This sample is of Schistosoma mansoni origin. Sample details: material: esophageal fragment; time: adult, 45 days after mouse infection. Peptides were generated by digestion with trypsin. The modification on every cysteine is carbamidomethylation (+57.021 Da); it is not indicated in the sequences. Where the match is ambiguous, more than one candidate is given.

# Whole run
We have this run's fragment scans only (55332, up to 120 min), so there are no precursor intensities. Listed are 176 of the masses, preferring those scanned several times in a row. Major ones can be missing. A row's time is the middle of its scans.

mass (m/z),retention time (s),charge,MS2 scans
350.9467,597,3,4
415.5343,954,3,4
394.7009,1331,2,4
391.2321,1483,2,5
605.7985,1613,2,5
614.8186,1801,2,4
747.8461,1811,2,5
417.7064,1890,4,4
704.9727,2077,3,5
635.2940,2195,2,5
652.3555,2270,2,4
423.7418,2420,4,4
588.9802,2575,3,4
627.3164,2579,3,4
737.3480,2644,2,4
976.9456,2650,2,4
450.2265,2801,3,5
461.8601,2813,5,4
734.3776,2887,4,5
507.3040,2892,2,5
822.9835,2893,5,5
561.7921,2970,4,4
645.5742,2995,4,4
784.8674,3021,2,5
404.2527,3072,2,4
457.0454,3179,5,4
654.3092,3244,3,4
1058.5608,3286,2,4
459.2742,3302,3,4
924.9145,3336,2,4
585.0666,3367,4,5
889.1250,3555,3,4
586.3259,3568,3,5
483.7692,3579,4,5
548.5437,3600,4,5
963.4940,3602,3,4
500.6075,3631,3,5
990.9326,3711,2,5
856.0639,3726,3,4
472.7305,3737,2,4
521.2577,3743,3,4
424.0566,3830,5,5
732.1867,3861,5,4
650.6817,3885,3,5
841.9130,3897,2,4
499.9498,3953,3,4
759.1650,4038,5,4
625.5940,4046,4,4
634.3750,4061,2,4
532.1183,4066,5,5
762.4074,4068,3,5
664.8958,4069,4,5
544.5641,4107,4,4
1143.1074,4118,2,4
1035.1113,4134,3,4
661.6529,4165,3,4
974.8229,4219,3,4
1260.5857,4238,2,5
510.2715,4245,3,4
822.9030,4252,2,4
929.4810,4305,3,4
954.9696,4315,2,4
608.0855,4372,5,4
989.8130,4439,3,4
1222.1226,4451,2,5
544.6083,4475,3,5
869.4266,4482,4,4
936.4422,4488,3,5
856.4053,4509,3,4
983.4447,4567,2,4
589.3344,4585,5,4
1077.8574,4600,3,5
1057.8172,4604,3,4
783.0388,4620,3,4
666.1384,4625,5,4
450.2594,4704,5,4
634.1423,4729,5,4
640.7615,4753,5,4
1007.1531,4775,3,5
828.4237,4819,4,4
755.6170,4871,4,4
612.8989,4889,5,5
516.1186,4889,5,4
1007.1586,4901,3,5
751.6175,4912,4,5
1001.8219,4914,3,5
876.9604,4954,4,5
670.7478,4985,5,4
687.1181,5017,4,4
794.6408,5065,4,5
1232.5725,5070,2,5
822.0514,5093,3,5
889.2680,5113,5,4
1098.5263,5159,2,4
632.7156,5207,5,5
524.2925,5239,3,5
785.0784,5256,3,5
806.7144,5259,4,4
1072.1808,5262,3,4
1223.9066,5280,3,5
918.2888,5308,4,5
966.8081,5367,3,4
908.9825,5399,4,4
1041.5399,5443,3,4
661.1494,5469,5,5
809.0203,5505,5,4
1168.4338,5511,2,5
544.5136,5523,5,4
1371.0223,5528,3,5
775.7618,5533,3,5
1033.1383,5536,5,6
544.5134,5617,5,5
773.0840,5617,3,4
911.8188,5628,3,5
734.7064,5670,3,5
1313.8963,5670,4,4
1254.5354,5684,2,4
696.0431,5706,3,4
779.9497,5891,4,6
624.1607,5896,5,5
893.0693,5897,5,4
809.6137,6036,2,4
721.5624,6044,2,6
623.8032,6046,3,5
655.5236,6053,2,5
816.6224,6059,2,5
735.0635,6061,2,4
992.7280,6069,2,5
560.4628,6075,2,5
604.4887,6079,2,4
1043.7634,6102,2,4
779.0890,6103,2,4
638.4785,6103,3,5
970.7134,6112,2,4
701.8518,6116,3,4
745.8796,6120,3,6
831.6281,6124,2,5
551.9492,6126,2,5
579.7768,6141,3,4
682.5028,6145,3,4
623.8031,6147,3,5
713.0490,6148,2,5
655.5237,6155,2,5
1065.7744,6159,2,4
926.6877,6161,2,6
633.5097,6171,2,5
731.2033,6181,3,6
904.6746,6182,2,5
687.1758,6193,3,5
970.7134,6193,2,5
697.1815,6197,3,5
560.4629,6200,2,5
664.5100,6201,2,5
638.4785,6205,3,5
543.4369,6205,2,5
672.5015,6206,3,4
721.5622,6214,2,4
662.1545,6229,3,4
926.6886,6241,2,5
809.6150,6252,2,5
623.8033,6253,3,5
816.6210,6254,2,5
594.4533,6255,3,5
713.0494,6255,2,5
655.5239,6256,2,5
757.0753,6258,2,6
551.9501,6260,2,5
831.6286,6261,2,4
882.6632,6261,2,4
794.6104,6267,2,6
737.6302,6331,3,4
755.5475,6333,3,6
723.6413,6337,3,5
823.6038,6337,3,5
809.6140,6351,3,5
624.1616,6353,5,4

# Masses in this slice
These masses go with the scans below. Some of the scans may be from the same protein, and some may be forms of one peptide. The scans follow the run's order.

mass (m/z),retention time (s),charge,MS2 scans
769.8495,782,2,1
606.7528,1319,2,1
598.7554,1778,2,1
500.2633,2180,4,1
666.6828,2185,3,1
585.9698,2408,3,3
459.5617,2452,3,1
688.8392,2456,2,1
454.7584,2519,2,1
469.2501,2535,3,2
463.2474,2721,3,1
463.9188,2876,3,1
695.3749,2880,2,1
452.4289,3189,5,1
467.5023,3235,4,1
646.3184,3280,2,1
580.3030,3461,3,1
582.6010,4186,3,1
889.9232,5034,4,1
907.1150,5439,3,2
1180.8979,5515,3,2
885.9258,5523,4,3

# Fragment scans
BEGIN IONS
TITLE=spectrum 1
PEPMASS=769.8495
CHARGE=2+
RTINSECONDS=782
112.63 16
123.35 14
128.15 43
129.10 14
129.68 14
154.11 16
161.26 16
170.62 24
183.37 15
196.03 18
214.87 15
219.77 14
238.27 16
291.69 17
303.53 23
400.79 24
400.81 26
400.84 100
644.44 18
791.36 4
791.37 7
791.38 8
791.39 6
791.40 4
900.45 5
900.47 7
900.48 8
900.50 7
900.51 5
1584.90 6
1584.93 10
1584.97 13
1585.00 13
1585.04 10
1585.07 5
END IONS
What each peak is: none
Top hit: not identified

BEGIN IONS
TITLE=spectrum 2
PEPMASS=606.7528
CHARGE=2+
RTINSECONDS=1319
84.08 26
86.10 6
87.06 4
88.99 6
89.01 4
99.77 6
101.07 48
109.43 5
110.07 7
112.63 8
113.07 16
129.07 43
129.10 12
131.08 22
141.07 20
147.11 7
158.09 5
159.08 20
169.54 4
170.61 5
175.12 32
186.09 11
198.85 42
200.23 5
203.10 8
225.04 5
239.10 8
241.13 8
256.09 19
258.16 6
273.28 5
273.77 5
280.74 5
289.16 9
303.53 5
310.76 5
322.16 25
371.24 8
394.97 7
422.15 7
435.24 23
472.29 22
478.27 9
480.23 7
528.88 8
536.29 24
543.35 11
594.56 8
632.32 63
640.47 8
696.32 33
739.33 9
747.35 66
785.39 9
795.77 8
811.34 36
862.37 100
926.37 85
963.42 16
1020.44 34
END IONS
What each peak is:
  862.37 y7-CH4SO
  926.37 y7
  747.35 y6-CH4SO
  632.32 y5-CH4SO
  101.07 a2
  129.07 b2
  811.34 y6
  1020.44 y9-CH4SO
  696.32 y5
  175.12 y1
  322.16 y2
  536.29 y4
  435.24 y3
  472.29 y4-CH4SO
  963.42 y8-CH4SO
  186.09 b3
  371.24 y3-CH4SO
  258.16 y2-CH4SO
  86.10 imm. L/I
  158.09 a3
Top hit: GAGTDDCTLM[Oxidation]R
Probability: 0.99
Source protein: Annexin (A0A3Q0KHN3)

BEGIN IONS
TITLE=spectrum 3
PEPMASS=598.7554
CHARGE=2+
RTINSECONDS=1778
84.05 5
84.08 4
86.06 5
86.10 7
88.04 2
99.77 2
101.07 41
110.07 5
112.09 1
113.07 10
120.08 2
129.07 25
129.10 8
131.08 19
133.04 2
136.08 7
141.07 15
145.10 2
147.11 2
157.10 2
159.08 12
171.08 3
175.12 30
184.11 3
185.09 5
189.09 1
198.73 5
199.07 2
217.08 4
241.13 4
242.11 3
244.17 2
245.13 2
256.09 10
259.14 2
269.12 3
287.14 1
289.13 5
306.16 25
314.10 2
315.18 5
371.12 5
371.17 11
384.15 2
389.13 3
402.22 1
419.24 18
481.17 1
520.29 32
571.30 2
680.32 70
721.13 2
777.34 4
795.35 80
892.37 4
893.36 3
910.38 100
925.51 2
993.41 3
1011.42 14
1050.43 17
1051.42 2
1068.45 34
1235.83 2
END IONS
Against scan 2, this peptide measures about 15.99 Da lighter. Shared peaks include scan 2's b2 and y1. Shifted by that mass: that scan's y2 to 306.16, y3 to 419.24, y4 to 520.29, y5 to 680.32, y6 to 795.35.
What each peak is:
  910.38 y7
  795.35 y6
  680.32 y5
  101.07 a2
  1068.45 y9
  520.29 y4
  175.12 y1
  306.16 y2
  129.07 b2
  131.08 internal-GT-CO
  419.24 y3
  1050.43 y9-H2O
  141.07 internal-GT-H2O
  1011.42 y8
  159.08 internal-GT
  86.10 imm. L/I
  289.13 y2-NH3
  892.37 y7-H2O
  217.08 internal-TD
  777.34 y6-H2O
  269.12 b4-H2O
  993.41 y8-H2O
  893.36 y7-NH3
  389.13 internal-GTDD
  133.04 imm. C(cam)
  384.15 b5-H2O
  1051.42 y9-NH3
  259.14 a4
  199.07 internal-TD-H2O
  88.04 imm. D
  245.13 internal-LM
  287.14 b4
  189.09 internal-TD-CO
  402.22 y3-NH3
  112.09 imm. R-NH3
Top hit: GAGTDDCTLMR
Probability: 0.99
Source protein: Annexin (A0A3Q0KHN3)

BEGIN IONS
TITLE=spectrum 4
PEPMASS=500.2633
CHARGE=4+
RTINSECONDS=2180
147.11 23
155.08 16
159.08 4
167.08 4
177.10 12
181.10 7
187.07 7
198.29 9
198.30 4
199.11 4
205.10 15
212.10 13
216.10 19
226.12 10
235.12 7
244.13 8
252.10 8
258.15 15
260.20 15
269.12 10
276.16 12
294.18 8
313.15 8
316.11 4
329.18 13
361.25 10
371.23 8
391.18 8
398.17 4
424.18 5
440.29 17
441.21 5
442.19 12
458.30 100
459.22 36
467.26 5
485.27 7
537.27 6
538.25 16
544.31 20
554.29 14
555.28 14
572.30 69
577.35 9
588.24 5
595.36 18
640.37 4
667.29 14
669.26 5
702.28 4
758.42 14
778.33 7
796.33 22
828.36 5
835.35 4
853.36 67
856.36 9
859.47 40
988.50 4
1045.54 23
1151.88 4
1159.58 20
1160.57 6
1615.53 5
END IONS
What each peak is:
  458.30 y4
  572.30 b5
  859.47 y7
  459.22 b4
  147.11 y1
  1045.54 y9
  1159.58 y10
  544.31 a5
  216.10 internal-SQ
  595.36 y5
  440.29 y4-H2O
  155.08 internal-GP
  260.20 y2
  758.42 y6
  554.29 b5-H2O
  555.28 b5-NH3
  212.10 internal-PN
  329.18 internal-SQI
  442.19 b4-NH3
  226.12 b2-H2O
  269.12 internal-GPN
  361.25 y3
  577.35 y5-H2O
  313.15 b3-H2O
  244.13 b2
  235.12 internal-HP
  187.07 internal-GE
  181.10 internal-PT-H2O
  441.21 b4-H2O
  159.08 internal-GE-CO
  199.11 internal-PT
  398.17 internal-PNGE
Top hit: DKSQIIGPNGETYHPTLK
Probability: 0.99
Source protein: Annexin (A0A3Q0KHN3)
Probably co-isolated: FGEEFDEK (2+, m/z 500.72): b2 205.10, y2 276.16, y3 391.18, y4 538.25, y5 667.29, y6 796.33, y7 853.36

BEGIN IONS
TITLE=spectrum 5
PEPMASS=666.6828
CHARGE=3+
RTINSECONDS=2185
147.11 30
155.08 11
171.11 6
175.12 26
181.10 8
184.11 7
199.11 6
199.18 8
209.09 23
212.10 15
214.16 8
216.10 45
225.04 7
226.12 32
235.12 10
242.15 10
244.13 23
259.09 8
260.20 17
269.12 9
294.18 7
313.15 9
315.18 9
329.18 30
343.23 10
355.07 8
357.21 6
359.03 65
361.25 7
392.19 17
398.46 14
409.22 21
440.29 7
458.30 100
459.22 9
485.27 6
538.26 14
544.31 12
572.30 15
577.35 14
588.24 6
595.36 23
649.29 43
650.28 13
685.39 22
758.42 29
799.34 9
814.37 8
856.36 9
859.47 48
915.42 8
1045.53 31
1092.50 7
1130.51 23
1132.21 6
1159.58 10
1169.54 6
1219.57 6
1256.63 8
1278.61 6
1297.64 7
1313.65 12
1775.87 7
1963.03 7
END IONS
The same neutral mass as scan 4, at another charge and at about the same time. Shared peaks include scan 4's y2, y3, y4, y5, y6, y7, y9 and y10.
What each peak is:
  458.30 y4
  859.47 y7
  216.10 internal-SQ
  226.12 b2-H2O
  1045.53 y9
  147.11 y1
  329.18 internal-SQI
  758.42 y6
  595.36 y5
  244.13 b2
  685.39 b6
  260.20 y2
  572.30 b5
  212.10 internal-PN
  577.35 y5-H2O
  544.31 a5
  1313.65 y12
  155.08 internal-GP
  235.12 internal-HP
  1159.58 y10
  242.15 internal-QI
  343.23 y3-H2O
  313.15 b3-H2O
  459.22 b4
  269.12 internal-GPN
  214.16 internal-QI-CO
  181.10 internal-PT-H2O
  1256.63 y11
  361.25 y3
  184.11 internal-PN-CO
  440.29 y4-H2O
  171.11 internal-IG
  199.11 internal-PT
Top hit: DKSQIIGPNGETYHPTLK
Probability: 0.99
Source protein: Annexin (A0A3Q0KHN3)

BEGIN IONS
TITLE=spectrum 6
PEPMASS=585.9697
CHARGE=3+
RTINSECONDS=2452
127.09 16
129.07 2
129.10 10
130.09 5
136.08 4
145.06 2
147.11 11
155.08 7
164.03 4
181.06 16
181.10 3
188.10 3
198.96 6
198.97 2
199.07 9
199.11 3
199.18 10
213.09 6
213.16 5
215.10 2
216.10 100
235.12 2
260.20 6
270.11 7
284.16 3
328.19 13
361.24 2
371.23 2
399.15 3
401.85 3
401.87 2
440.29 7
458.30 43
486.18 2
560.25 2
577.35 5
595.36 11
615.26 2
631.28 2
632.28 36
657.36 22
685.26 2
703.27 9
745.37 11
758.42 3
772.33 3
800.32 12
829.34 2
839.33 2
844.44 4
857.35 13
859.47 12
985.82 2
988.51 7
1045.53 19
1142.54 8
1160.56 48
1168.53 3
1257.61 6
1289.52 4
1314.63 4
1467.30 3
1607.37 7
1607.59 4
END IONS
Compared with scan 4, this peptide measures about 242.14 Da lighter. Recurring here: scan 4's y1, y2, y3, y4, y5, y6, y7 and y9.
What each peak is:
  216.10 b2
  1160.56 y10
  458.30 y4
  1045.53 y9
  127.09 internal-GP-CO
  859.47 y7
  147.11 y1
  595.36 y5
  129.10 y1-H2O
  199.07 b2-NH3
  1142.54 y10-H2O
  270.11 internal-GPN[Deamidated]
  988.51 y8
  155.08 internal-GP
  440.29 y4-H2O
  260.20 y2
  1257.61 y11
  213.09 internal-PN[Deamidated]
  577.35 y5-H2O
  130.09 y1-NH3
  136.08 imm. Y
  1314.63 y12
  181.10 internal-PT-H2O
  199.11 internal-PT
  758.42 y6
  399.15 internal-PN[Deamidated]GE
  188.10 a2
  361.24 y3
  235.12 internal-HP
Top hit: SQIIGPN[Deamidated]GETYHPTLK
Probability: 0.98
Source protein: Annexin (A0A3Q0KHN3)

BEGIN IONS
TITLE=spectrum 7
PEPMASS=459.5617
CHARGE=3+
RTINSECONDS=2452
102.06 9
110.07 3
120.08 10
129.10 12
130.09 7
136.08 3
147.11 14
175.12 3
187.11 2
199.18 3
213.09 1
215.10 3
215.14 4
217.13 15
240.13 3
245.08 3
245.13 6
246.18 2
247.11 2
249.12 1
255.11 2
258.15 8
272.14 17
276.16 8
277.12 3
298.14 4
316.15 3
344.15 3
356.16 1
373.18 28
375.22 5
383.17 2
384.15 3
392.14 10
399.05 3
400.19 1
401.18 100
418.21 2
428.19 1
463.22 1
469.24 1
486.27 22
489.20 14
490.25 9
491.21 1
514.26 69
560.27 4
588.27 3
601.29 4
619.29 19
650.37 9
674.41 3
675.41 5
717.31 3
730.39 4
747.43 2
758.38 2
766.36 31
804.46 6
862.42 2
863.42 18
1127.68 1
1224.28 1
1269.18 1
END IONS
What each peak is:
  401.18 b3
  514.26 b4
  766.36 y6
  373.18 a3
  486.27 a4
  619.29 y5
  863.42 y7
  272.14 b2
  217.13 internal-PF-CO
  489.20 internal-PFED
  147.11 y1
  129.10 y1-H2O
  120.08 imm. F
  392.14 internal-FED
  490.25 y4
  102.06 imm. E
  258.15 y2-H2O
  276.16 y2
  130.09 y1-NH3
  245.13 internal-PF
  375.22 y3
  601.29 y5-H2O
  730.39 a6
  277.12 internal-FE
  384.15 b3-NH3
  245.08 internal-DE
  717.31 internal-PFEDVE
  588.27 internal-PFEDV
  215.10 internal-DV
  344.15 internal-EDV
  187.11 internal-DV-CO
  255.11 b2-NH3
  383.17 b3-H2O
  758.38 b6
  249.12 b4-NH3^2
  491.21 internal-FEDV
Top hit: RDEIPFEDVEK
Probability: 0.99
Source protein: Annexin (A0A3Q0KHN3)

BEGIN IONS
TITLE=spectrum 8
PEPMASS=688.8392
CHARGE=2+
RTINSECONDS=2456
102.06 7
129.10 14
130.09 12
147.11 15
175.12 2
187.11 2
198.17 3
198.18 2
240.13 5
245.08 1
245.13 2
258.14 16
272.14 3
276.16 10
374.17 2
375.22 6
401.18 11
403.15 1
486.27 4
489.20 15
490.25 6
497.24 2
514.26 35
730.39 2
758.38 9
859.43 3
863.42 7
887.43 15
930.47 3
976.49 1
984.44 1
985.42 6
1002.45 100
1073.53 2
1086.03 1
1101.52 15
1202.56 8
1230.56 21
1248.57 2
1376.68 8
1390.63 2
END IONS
The same neutral mass as scan 7, at another charge and at about the same time. Recurring here: that scan's b3, b4, b6, y1, y2, y3, y4 and y7.
What each peak is:
  1002.45 b8
  514.26 b4
  1230.56 b10
  258.14 y2-H2O
  147.11 y1
  1101.52 b9
  887.43 b7
  489.20 internal-PFED
  129.10 y1-H2O
  130.09 y1-NH3
  401.18 b3
  276.16 y2
  758.38 b6
  1202.56 y10-H2O
  1376.68 p
  863.42 y7
  102.06 imm. E
  375.22 y3
  985.42 b8-NH3
  490.25 y4
  486.27 a4
  859.43 a7
  272.14 b2
  497.24 b4-NH3
  374.17 internal-PFE
  245.13 internal-PF
  730.39 a6
  1073.53 a9
  984.44 b8-H2O
  245.08 internal-DE
  976.49 y8
Top hit: RDEIPFEDVEK
Probability: 0.99
Source protein: Annexin (A0A3Q0KHN3)

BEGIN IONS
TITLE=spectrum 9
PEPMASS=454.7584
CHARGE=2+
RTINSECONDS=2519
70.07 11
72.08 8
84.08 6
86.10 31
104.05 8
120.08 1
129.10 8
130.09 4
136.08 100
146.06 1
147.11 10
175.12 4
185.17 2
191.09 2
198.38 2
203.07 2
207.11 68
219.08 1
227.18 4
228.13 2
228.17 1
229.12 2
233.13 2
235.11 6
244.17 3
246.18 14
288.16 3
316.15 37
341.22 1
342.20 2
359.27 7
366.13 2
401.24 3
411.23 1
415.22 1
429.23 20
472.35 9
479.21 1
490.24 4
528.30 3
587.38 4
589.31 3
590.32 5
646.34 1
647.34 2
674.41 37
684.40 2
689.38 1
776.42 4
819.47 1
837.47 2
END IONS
What each peak is:
  136.08 imm. Y
  207.11 a2
  316.15 internal-SDL
  674.41 y6
  86.10 imm. L/I
  429.23 internal-SDLL
  246.18 y2
  147.11 y1
  472.35 y4
  129.10 y1-H2O
  72.08 imm. V
  359.27 y3
  84.08 imm. K-NH3
  235.11 b2
  587.38 y5
  130.09 y1-NH3
  227.18 internal-LL
  366.13 internal-YSD
  342.20 internal-DLL
  203.07 internal-SD
  837.47 y7
  229.12 internal-DL
  228.17 y2-H2O
  479.21 internal-YSDL
  819.47 y7-H2O
Top hit: AYSDLLVK
Probability: 0.99
Source protein: Annexin (A0A3Q0KHN3)

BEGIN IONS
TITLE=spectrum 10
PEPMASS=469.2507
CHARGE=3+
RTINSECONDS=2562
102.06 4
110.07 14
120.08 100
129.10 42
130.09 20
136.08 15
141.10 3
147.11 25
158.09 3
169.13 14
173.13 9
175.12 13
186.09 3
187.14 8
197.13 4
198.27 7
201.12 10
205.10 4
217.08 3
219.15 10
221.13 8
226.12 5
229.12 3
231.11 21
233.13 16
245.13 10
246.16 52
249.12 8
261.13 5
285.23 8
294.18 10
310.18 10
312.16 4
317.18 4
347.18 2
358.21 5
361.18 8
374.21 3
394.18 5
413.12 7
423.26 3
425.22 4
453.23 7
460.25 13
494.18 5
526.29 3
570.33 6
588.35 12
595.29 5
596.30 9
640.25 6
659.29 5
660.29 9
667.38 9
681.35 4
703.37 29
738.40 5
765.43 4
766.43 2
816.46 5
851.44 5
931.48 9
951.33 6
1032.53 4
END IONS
What each peak is:
  246.16 y2
  703.37 b6
  233.13 a2
  460.25 y4
  175.12 y1
  588.35 y5
  931.48 y8
  361.18 y3
  816.46 y7
  261.13 b2
  1032.53 y9
  197.13 b2-CH4SO
  526.29 b5-CH4SO
  374.21 b3
  158.09 y1-NH3
Top hit: M[Oxidation]LLTDIDKVDAR
Probability: 0.99
Source protein: Annexin (A0A3Q0KHN3)
Probably co-isolated: NLHCDPPFLYK (3+, m/z 468.56): y1 147.11, y2 310.18, y3 423.26, y4 570.33, b5 640.25, y5 667.38

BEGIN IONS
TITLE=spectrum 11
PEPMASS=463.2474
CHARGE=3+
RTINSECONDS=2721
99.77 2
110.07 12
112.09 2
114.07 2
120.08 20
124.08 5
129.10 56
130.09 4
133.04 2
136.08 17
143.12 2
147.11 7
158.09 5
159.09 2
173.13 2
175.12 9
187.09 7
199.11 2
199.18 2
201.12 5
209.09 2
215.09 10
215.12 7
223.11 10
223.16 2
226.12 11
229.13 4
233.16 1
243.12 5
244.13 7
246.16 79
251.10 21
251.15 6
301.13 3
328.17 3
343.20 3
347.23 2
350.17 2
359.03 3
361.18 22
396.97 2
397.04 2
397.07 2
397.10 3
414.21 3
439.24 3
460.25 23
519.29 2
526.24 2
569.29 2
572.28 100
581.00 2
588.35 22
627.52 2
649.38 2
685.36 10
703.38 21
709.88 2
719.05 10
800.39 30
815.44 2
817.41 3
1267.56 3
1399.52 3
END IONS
What each peak is:
  572.28 b5
  246.16 y2
  800.39 b7
  460.25 y4
  588.35 y5
  361.18 y3
  703.38 y6
  685.36 b6
  175.12 y1
  244.13 internal-DK
  243.12 b2-H2O
  158.09 y1-NH3
  229.13 y2-NH3
  343.20 internal-DKV
  112.09 imm. R-NH3
Top hit: M[Oxidation]LLTD[Dehydrated]IDKVDAR
Probability: 0.40
Not ruled out: M[Oxidation]LLT[Dehydrated]DIDKVDAR [0.25]; M[Oxidation]LLTDID[Dehydrated]KVDAR [0.10]; none of these [0.25]
The doubt is over which residue is modified.
Source protein: Annexin (A0A3Q0KHN3), if the peptide is right

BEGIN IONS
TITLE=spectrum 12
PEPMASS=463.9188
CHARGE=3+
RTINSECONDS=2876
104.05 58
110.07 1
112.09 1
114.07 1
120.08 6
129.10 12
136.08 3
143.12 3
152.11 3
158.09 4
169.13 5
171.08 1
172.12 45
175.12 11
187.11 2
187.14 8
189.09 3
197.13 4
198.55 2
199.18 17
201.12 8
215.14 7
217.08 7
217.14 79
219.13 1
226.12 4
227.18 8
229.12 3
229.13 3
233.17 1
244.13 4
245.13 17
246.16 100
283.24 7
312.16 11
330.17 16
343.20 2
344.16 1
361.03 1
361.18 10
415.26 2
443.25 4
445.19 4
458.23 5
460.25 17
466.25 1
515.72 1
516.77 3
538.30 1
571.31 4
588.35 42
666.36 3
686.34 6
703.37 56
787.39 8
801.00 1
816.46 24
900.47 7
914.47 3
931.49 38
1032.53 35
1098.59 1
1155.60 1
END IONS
Against scan 10, the neutral mass is about 16.00 Da lighter. Shared peaks include scan 10's y1, y2, y3, y4, y5, y7, y8 and y9. Moved by the same mass: scan 10's b2 to 245.13.
What each peak is:
  246.16 y2
  217.14 a2
  104.05 imm. M
  703.37 y6
  588.35 y5
  931.49 y8
  1032.53 y9
  816.46 y7
  460.25 y4
  199.18 internal-LL-CO
  245.13 b2
  330.17 internal-LTD
  312.16 internal-LTD-H2O
  175.12 y1
  361.18 y3
  187.14 internal-LT-CO
  201.12 internal-DI-CO
  227.18 internal-LL
  217.08 internal-TD
  215.14 internal-LT
  686.34 y6-NH3
  458.23 internal-DKVD
  445.19 internal-TDID
  443.25 internal-LLTD
  197.13 internal-LT-H2O
  244.13 internal-DK
  158.09 y1-NH3
  516.77 y9^2
  189.09 internal-TD-CO
  914.47 y8-NH3
  229.13 y2-NH3
  229.12 internal-DI
  343.20 internal-DKV
  466.25 y8^2
  112.09 imm. R-NH3
  344.16 y3-NH3
Top hit: MLLTDIDKVDAR
Probability: 0.99
Source protein: Annexin (A0A3Q0KHN3)

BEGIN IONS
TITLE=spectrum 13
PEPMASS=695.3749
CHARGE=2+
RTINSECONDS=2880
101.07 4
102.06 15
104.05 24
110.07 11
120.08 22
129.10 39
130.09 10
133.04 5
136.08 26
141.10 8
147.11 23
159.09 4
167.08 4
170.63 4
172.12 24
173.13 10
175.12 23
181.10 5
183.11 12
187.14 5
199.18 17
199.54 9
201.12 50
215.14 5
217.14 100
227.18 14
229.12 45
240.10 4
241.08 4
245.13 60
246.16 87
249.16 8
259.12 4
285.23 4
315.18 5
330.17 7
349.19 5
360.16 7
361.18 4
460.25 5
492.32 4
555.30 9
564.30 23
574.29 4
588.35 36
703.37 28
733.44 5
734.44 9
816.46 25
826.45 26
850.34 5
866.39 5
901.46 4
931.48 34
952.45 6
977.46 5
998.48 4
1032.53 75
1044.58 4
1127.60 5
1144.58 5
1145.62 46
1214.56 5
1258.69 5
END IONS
The same neutral mass as scan 12, at another charge and at about the same time. Shared peaks include scan 12's y2, y3, y4, y5, y6, y7, y8 and y9.
What each peak is:
  217.14 a2
  246.16 y2
  1032.53 y9
  245.13 b2
  201.12 internal-DI-CO
  1145.62 y10
  229.12 internal-DI
  588.35 y5
  931.48 y8
  703.37 y6
  816.46 y7
  104.05 imm. M
  564.30 y10-H2O^2
  175.12 y1
  199.18 internal-LL-CO
  227.18 internal-LL
  330.17 internal-LTD
  1258.69 y11
  460.25 y4
  215.14 internal-LT
  1144.58 b10
  1127.60 y10-H2O
  187.14 internal-LT-CO
  361.18 y3
  574.29 b5
Top hit: MLLTDIDKVDAR
Probability: 0.99
Source protein: Annexin (A0A3Q0KHN3)

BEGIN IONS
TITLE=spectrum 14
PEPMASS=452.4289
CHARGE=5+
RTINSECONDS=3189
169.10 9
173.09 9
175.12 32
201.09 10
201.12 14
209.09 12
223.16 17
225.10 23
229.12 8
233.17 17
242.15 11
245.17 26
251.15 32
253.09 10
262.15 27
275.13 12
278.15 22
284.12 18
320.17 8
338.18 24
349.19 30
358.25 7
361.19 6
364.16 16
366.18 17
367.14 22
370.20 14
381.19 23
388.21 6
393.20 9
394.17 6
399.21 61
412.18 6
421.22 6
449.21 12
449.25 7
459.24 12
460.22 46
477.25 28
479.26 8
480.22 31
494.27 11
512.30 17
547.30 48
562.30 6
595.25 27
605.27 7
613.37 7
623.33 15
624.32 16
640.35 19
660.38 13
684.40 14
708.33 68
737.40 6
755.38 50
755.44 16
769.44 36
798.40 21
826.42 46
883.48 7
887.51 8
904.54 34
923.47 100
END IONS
What each peak is:
  708.33 b6
  460.22 y4-NH3
  349.19 y3
  477.25 y4
  278.15 y2
  624.32 b11^2
  201.12 a2
  459.24 y4-H2O
  479.26 b4
  229.12 b2
Top hit: IDLHNDPKKDAEELYQAMK
Probability: 0.90
Source protein: Annexin (A0A3Q0KHN3)
Probably co-isolated: KDHIFLQLSHLPADQLHSR (5+, m/z 451.85): y1 175.12, y2 262.15, b3 381.19, y3 399.21, b4 494.27, y4 512.30, y6 755.38, y7 826.42, y8 923.47

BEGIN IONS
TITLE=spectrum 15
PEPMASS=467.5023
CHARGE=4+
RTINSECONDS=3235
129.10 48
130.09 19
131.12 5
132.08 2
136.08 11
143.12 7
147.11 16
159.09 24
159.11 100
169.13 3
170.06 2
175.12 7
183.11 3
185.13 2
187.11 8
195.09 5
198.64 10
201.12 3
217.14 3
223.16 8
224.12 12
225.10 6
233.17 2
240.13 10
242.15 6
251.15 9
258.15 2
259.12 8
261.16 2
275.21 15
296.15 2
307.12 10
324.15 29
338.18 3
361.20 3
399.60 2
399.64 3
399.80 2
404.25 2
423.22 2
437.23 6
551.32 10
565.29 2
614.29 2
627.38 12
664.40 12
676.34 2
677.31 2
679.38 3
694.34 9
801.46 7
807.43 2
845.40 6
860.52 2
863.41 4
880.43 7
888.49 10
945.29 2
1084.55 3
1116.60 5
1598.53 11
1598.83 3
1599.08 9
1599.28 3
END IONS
What each peak is:
  159.11 a2
  129.10 y1-H2O
  324.15 internal-WH
  159.09 imm. W
  130.09 y1-NH3
  147.11 y1
  275.21 y2
  664.40 y5
  240.13 internal-EK-H2O
  888.49 y7
  551.32 y4
  251.15 internal-HL
  187.11 b2
  223.16 internal-HL-CO
  801.46 y6
  880.43 b7
  242.15 internal-LQ
  225.10 internal-SH
  437.23 internal-WHL
  1116.60 y9
  338.18 internal-SHL
  679.38 y11^2
  233.17 internal-LF-CO
  404.25 y3
  565.29 internal-WHLQ
  261.16 internal-LF
  258.15 internal-EK
  296.15 internal-WH-CO
Top hit: SVWHLQEVSHLFEKK
Probability: 0.99
Source protein: Annexin (A0A3Q0KHN3)

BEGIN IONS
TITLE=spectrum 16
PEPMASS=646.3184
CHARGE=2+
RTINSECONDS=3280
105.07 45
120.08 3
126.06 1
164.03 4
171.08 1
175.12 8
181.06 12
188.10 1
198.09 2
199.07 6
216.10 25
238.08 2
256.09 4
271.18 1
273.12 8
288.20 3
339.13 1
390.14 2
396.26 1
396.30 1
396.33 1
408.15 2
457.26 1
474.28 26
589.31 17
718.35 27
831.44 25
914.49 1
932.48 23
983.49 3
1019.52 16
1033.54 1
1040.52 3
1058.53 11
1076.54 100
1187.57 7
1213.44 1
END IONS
What each peak is:
  1076.54 y9
  718.35 y5
  474.28 y3
  831.44 y6
  216.10 b2
  932.48 y7
  589.31 y4
  1019.52 y8
  1058.53 y9-H2O
  175.12 y1
  273.12 b3
  1187.57 y10-NH3
  199.07 b2-NH3
  256.09 b3-NH3
  288.20 y2
  198.09 b2-H2O
  271.18 y2-NH3
  188.10 a2
  457.26 y3-NH3
Top hit: SQGSTLEDWIR
Probability: 0.99
Source protein: Annexin (A0A3Q0KHN3)

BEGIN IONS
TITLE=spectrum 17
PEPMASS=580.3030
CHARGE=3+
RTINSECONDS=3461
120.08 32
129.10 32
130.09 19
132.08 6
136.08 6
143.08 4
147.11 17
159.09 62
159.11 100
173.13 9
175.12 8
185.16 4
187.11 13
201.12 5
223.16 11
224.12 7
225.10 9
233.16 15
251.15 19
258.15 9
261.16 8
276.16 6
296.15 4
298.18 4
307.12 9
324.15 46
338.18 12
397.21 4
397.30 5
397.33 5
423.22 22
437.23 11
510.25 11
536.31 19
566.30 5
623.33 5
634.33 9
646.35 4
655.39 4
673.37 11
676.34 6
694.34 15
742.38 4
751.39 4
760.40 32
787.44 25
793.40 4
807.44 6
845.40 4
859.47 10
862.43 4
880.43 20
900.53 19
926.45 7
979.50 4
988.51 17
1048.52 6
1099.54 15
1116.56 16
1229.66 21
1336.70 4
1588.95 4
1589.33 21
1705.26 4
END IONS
Against scan 15, this peptide measures about 128.09 Da lighter. The peaks in common include that scan's b2, b7 and y1. Moved by the same mass: that scan's y3 to 276.16 (y2 here), y4 to 423.22 (y3 here), y5 to 536.31 (y4 here), y6 to 673.37 (y5 here), y7 to 760.40 (y6 here).
What each peak is:
  159.11 a2
  159.09 imm. W
  324.15 internal-WH
  129.10 y1-H2O
  760.40 y6
  120.08 imm. F
  423.22 y3
  1229.66 y10
  880.43 b7
  536.31 y4
  251.15 internal-HL
  130.09 y1-NH3
  988.51 y8
  147.11 y1
  1116.56 y9
  1099.54 y9-NH3
  233.16 internal-LF-CO
  187.11 b2
  338.18 internal-SHL
  223.16 internal-HL-CO
  437.23 internal-WHL
  673.37 y5
  510.25 b4
  859.47 y7
  225.10 internal-SH
  258.15 y2-H2O
  261.16 internal-LF
  276.16 y2
  1048.52 b9-H2O
  623.33 b5
  742.38 y6-H2O
  751.39 b6
  296.15 internal-WH-CO
  862.43 b7-H2O
  979.50 b8
Top hit: SVWHLQEVSHLFEK
Probability: 0.99
Source protein: Annexin (A0A3Q0KHN3)

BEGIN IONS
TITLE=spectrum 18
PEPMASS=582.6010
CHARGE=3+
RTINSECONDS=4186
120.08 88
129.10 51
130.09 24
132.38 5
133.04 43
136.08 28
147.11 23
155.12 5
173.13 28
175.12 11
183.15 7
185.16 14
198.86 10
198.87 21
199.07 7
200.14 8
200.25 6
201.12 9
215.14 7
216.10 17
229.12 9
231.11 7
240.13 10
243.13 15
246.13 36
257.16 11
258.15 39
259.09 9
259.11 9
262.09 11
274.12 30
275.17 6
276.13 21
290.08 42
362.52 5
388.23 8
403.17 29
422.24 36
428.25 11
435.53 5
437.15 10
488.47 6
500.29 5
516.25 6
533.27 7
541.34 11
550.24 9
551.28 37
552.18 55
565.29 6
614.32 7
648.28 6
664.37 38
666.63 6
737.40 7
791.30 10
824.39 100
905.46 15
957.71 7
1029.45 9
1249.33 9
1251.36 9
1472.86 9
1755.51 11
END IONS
What each peak is:
  824.39 y6
  120.08 imm. F
  552.18 b4
  129.10 y1-H2O
  133.04 a1
  290.08 b2
  258.15 y2-NH3
  664.37 y5
  551.28 y4
  422.24 y3
  246.13 internal-IC-CO
  274.12 internal-IC
  403.17 internal-CIE
  173.13 internal-SI-CO
  130.09 y1-NH3
  147.11 y1
  276.13 internal-FQ
  243.13 internal-IE
  262.09 a2
  257.16 y2-H2O
  791.30 b7-H2O
  437.15 b3
  201.12 internal-SI
  229.12 internal-DL
  550.24 internal-CIEF
  533.27 y4-H2O
  215.14 internal-IE-CO
  275.17 y2
  516.25 internal-ICIE
Top hit: CEFDLGSICIEFQK
Probability: 0.99
Source protein: Annexin (A0A3Q0KHN3)

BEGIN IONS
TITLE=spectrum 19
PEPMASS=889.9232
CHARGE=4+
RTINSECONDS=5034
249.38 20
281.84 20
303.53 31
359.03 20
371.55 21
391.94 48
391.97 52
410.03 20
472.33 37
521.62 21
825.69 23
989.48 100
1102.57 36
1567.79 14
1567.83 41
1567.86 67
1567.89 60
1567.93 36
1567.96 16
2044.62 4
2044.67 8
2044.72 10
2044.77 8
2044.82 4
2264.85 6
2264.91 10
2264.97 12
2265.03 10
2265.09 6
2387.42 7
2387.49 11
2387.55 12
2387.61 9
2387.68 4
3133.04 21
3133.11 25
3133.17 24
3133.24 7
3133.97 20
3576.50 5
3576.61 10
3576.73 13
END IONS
What each peak is:
  989.48 y9
  472.33 y4
  1102.57 y10
  1567.79 y15
Top hit: SVVDM[Oxidation]SQVEQDVEILWDAGEAHLGTDEDAIIR
Probability: 0.60
Not ruled out: none of these [0.40]
Source protein: Annexin (A0A3Q0KHN3), if the peptide is right

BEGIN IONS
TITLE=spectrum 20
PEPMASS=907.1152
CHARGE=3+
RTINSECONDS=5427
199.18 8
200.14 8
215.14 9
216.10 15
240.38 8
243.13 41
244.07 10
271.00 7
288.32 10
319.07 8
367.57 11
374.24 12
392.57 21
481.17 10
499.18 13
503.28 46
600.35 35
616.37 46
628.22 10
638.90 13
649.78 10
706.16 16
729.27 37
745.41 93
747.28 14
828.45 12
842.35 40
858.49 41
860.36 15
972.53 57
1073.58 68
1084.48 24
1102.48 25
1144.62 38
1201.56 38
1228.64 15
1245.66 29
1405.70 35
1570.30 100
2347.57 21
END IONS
What each peak is:
  745.41 y6
  1073.58 y9
  972.53 y8
  616.37 y5
  503.28 y4
  243.13 internal-IE
  858.49 y7
  842.35 b9-H2O
  1201.56 b12
  1144.62 y10
  729.27 b8-H2O
  1405.70 y12
  1245.66 y11
  1102.48 b11
  1084.48 b11-H2O
  216.10 internal-TN
  860.36 b9
  1228.64 y11-NH3
  747.28 b8
  499.18 b6-H2O
  374.24 y3
  628.22 b7-H2O
  215.14 internal-TI
Top hit: GGGTDEETIIEVLCTATNIEIENIK
Probability: 0.99
Source protein: Annexin (A0A3Q0KHN3)

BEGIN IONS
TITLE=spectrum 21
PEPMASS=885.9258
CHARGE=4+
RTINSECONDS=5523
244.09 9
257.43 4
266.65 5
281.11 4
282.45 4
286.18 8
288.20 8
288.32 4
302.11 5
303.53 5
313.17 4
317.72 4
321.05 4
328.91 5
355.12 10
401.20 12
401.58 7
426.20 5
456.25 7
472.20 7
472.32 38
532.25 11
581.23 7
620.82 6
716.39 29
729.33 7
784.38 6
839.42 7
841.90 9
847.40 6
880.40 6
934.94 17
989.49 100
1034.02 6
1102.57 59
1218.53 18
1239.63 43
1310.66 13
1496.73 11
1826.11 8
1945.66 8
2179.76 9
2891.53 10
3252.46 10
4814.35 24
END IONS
What each peak is:
  989.49 y9
  1102.57 y10
  1239.63 y11
  472.32 y4
  716.39 y6
  1218.53 b11
  934.94 y17^2
  1310.66 y12
  401.20 b4
  532.25 b5
  1496.73 y14
  244.09 internal-QD
  841.90 y16^2
  286.18 b3
  288.20 y2
  472.20 internal-VEQD
  729.33 b7-H2O
  784.38 y15^2
  302.11 internal-WD
Top hit: SVVDMSQVEQDVEILWDAGEAHLGTDEDAIIR
Probability: 0.90
Source protein: Annexin (A0A3Q0KHN3)

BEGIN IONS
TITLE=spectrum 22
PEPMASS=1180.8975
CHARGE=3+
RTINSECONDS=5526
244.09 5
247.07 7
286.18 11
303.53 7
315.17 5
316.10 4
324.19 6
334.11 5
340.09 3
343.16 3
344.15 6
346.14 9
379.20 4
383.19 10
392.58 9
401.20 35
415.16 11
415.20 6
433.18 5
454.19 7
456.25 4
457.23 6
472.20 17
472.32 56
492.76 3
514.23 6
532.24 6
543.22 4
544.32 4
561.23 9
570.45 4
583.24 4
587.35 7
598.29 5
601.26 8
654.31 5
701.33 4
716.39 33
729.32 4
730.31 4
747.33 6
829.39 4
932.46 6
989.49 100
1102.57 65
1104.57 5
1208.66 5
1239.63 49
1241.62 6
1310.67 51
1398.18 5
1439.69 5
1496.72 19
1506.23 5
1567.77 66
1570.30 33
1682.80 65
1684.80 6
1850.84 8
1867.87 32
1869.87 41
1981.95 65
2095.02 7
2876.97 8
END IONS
The same neutral mass as scan 21, at another charge and at about the same time. Shared peaks include scan 21's b5, y4, y6, y9, y10, y11, y12 and y14.
What each peak is:
  989.49 y9
  1567.77 y15
  1102.57 y10
  1682.80 y16
  1981.95 y18
  472.32 y4
  1310.67 y12
  1239.63 y11
  401.20 b4
  716.39 y6
  1496.72 y14
  472.20 internal-VEQD
  286.18 b3
  383.19 b4-H2O
  346.14 internal-VDM
  601.26 b6-H2O
  1850.84 y17-H2O
  587.35 y5
  2095.02 y19
  247.07 internal-DM
  344.15 internal-DVE
  532.24 b5
  932.46 y8
  457.23 internal-DVEI
  514.23 b5-H2O
  415.20 internal-LWD
  747.33 b7
  1439.69 y13
  315.17 internal-SQV
  244.09 internal-QD
  334.11 internal-DMS
  433.18 internal-VDMS
  829.39 b8-NH3
  316.10 internal-DMS-H2O
  729.32 b7-H2O
  730.31 b7-NH3
  343.16 internal-QDV
Top hit: SVVDMSQVEQDVEILWDAGEAHLGTDEDAIIR
Probability: 0.99
Source protein: Annexin (A0A3Q0KHN3)

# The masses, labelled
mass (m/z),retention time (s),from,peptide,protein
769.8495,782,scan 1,unknown,-
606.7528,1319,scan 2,GAGTDDCTLM[Oxidation]R,Annexin (A0A3Q0KHN3)
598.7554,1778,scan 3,GAGTDDCTLMR,Annexin (A0A3Q0KHN3)
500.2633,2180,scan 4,DKSQIIGPNGETYHPTLK,Annexin (A0A3Q0KHN3)
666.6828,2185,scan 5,DKSQIIGPNGETYHPTLK,Annexin (A0A3Q0KHN3)
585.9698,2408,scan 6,SQIIGPN[Deamidated]GETYHPTLK,Annexin (A0A3Q0KHN3)
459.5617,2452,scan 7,RDEIPFEDVEK,Annexin (A0A3Q0KHN3)
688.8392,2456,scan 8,RDEIPFEDVEK,Annexin (A0A3Q0KHN3)
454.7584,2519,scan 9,AYSDLLVK,Annexin (A0A3Q0KHN3)
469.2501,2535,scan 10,M[Oxidation]LLTDIDKVDAR,Annexin (A0A3Q0KHN3)
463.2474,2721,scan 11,M[Oxidation]LLTD[Dehydrated]IDKVDAR (only a guess),"Annexin (A0A3Q0KHN3), if the peptide is right"
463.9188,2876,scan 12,MLLTDIDKVDAR,Annexin (A0A3Q0KHN3)
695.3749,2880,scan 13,MLLTDIDKVDAR,Annexin (A0A3Q0KHN3)
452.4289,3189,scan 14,IDLHNDPKKDAEELYQAMK,Annexin (A0A3Q0KHN3)
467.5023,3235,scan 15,SVWHLQEVSHLFEKK,Annexin (A0A3Q0KHN3)
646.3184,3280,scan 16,SQGSTLEDWIR,Annexin (A0A3Q0KHN3)
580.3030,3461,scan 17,SVWHLQEVSHLFEK,Annexin (A0A3Q0KHN3)
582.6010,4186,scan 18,CEFDLGSICIEFQK,Annexin (A0A3Q0KHN3)
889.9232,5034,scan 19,SVVDM[Oxidation]SQVEQDVEILWDAGEAHLGTDEDAIIR (uncertain),"Annexin (A0A3Q0KHN3), if the peptide is right"
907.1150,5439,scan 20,GGGTDEETIIEVLCTATNIEIENIK,Annexin (A0A3Q0KHN3)
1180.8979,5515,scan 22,SVVDMSQVEQDVEILWDAGEAHLGTDEDAIIR,Annexin (A0A3Q0KHN3)
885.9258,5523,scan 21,SVVDMSQVEQDVEILWDAGEAHLGTDEDAIIR,Annexin (A0A3Q0KHN3)

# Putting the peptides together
- Scans 2, 3, 4, 5, 6, 7, 8, 9, 10, 12, 13, 14, 15, 16, 17, 18, 20, 21 and 22: 13 peptides of Annexin (A0A3Q0KHN3). These scans cover residues 4-40, 94-105, 113-137, 180-190, 198-229, 235-249, 283-290, 294-304 and 310-334 of its 354 residues. Scans 11 and 19 may belong here too.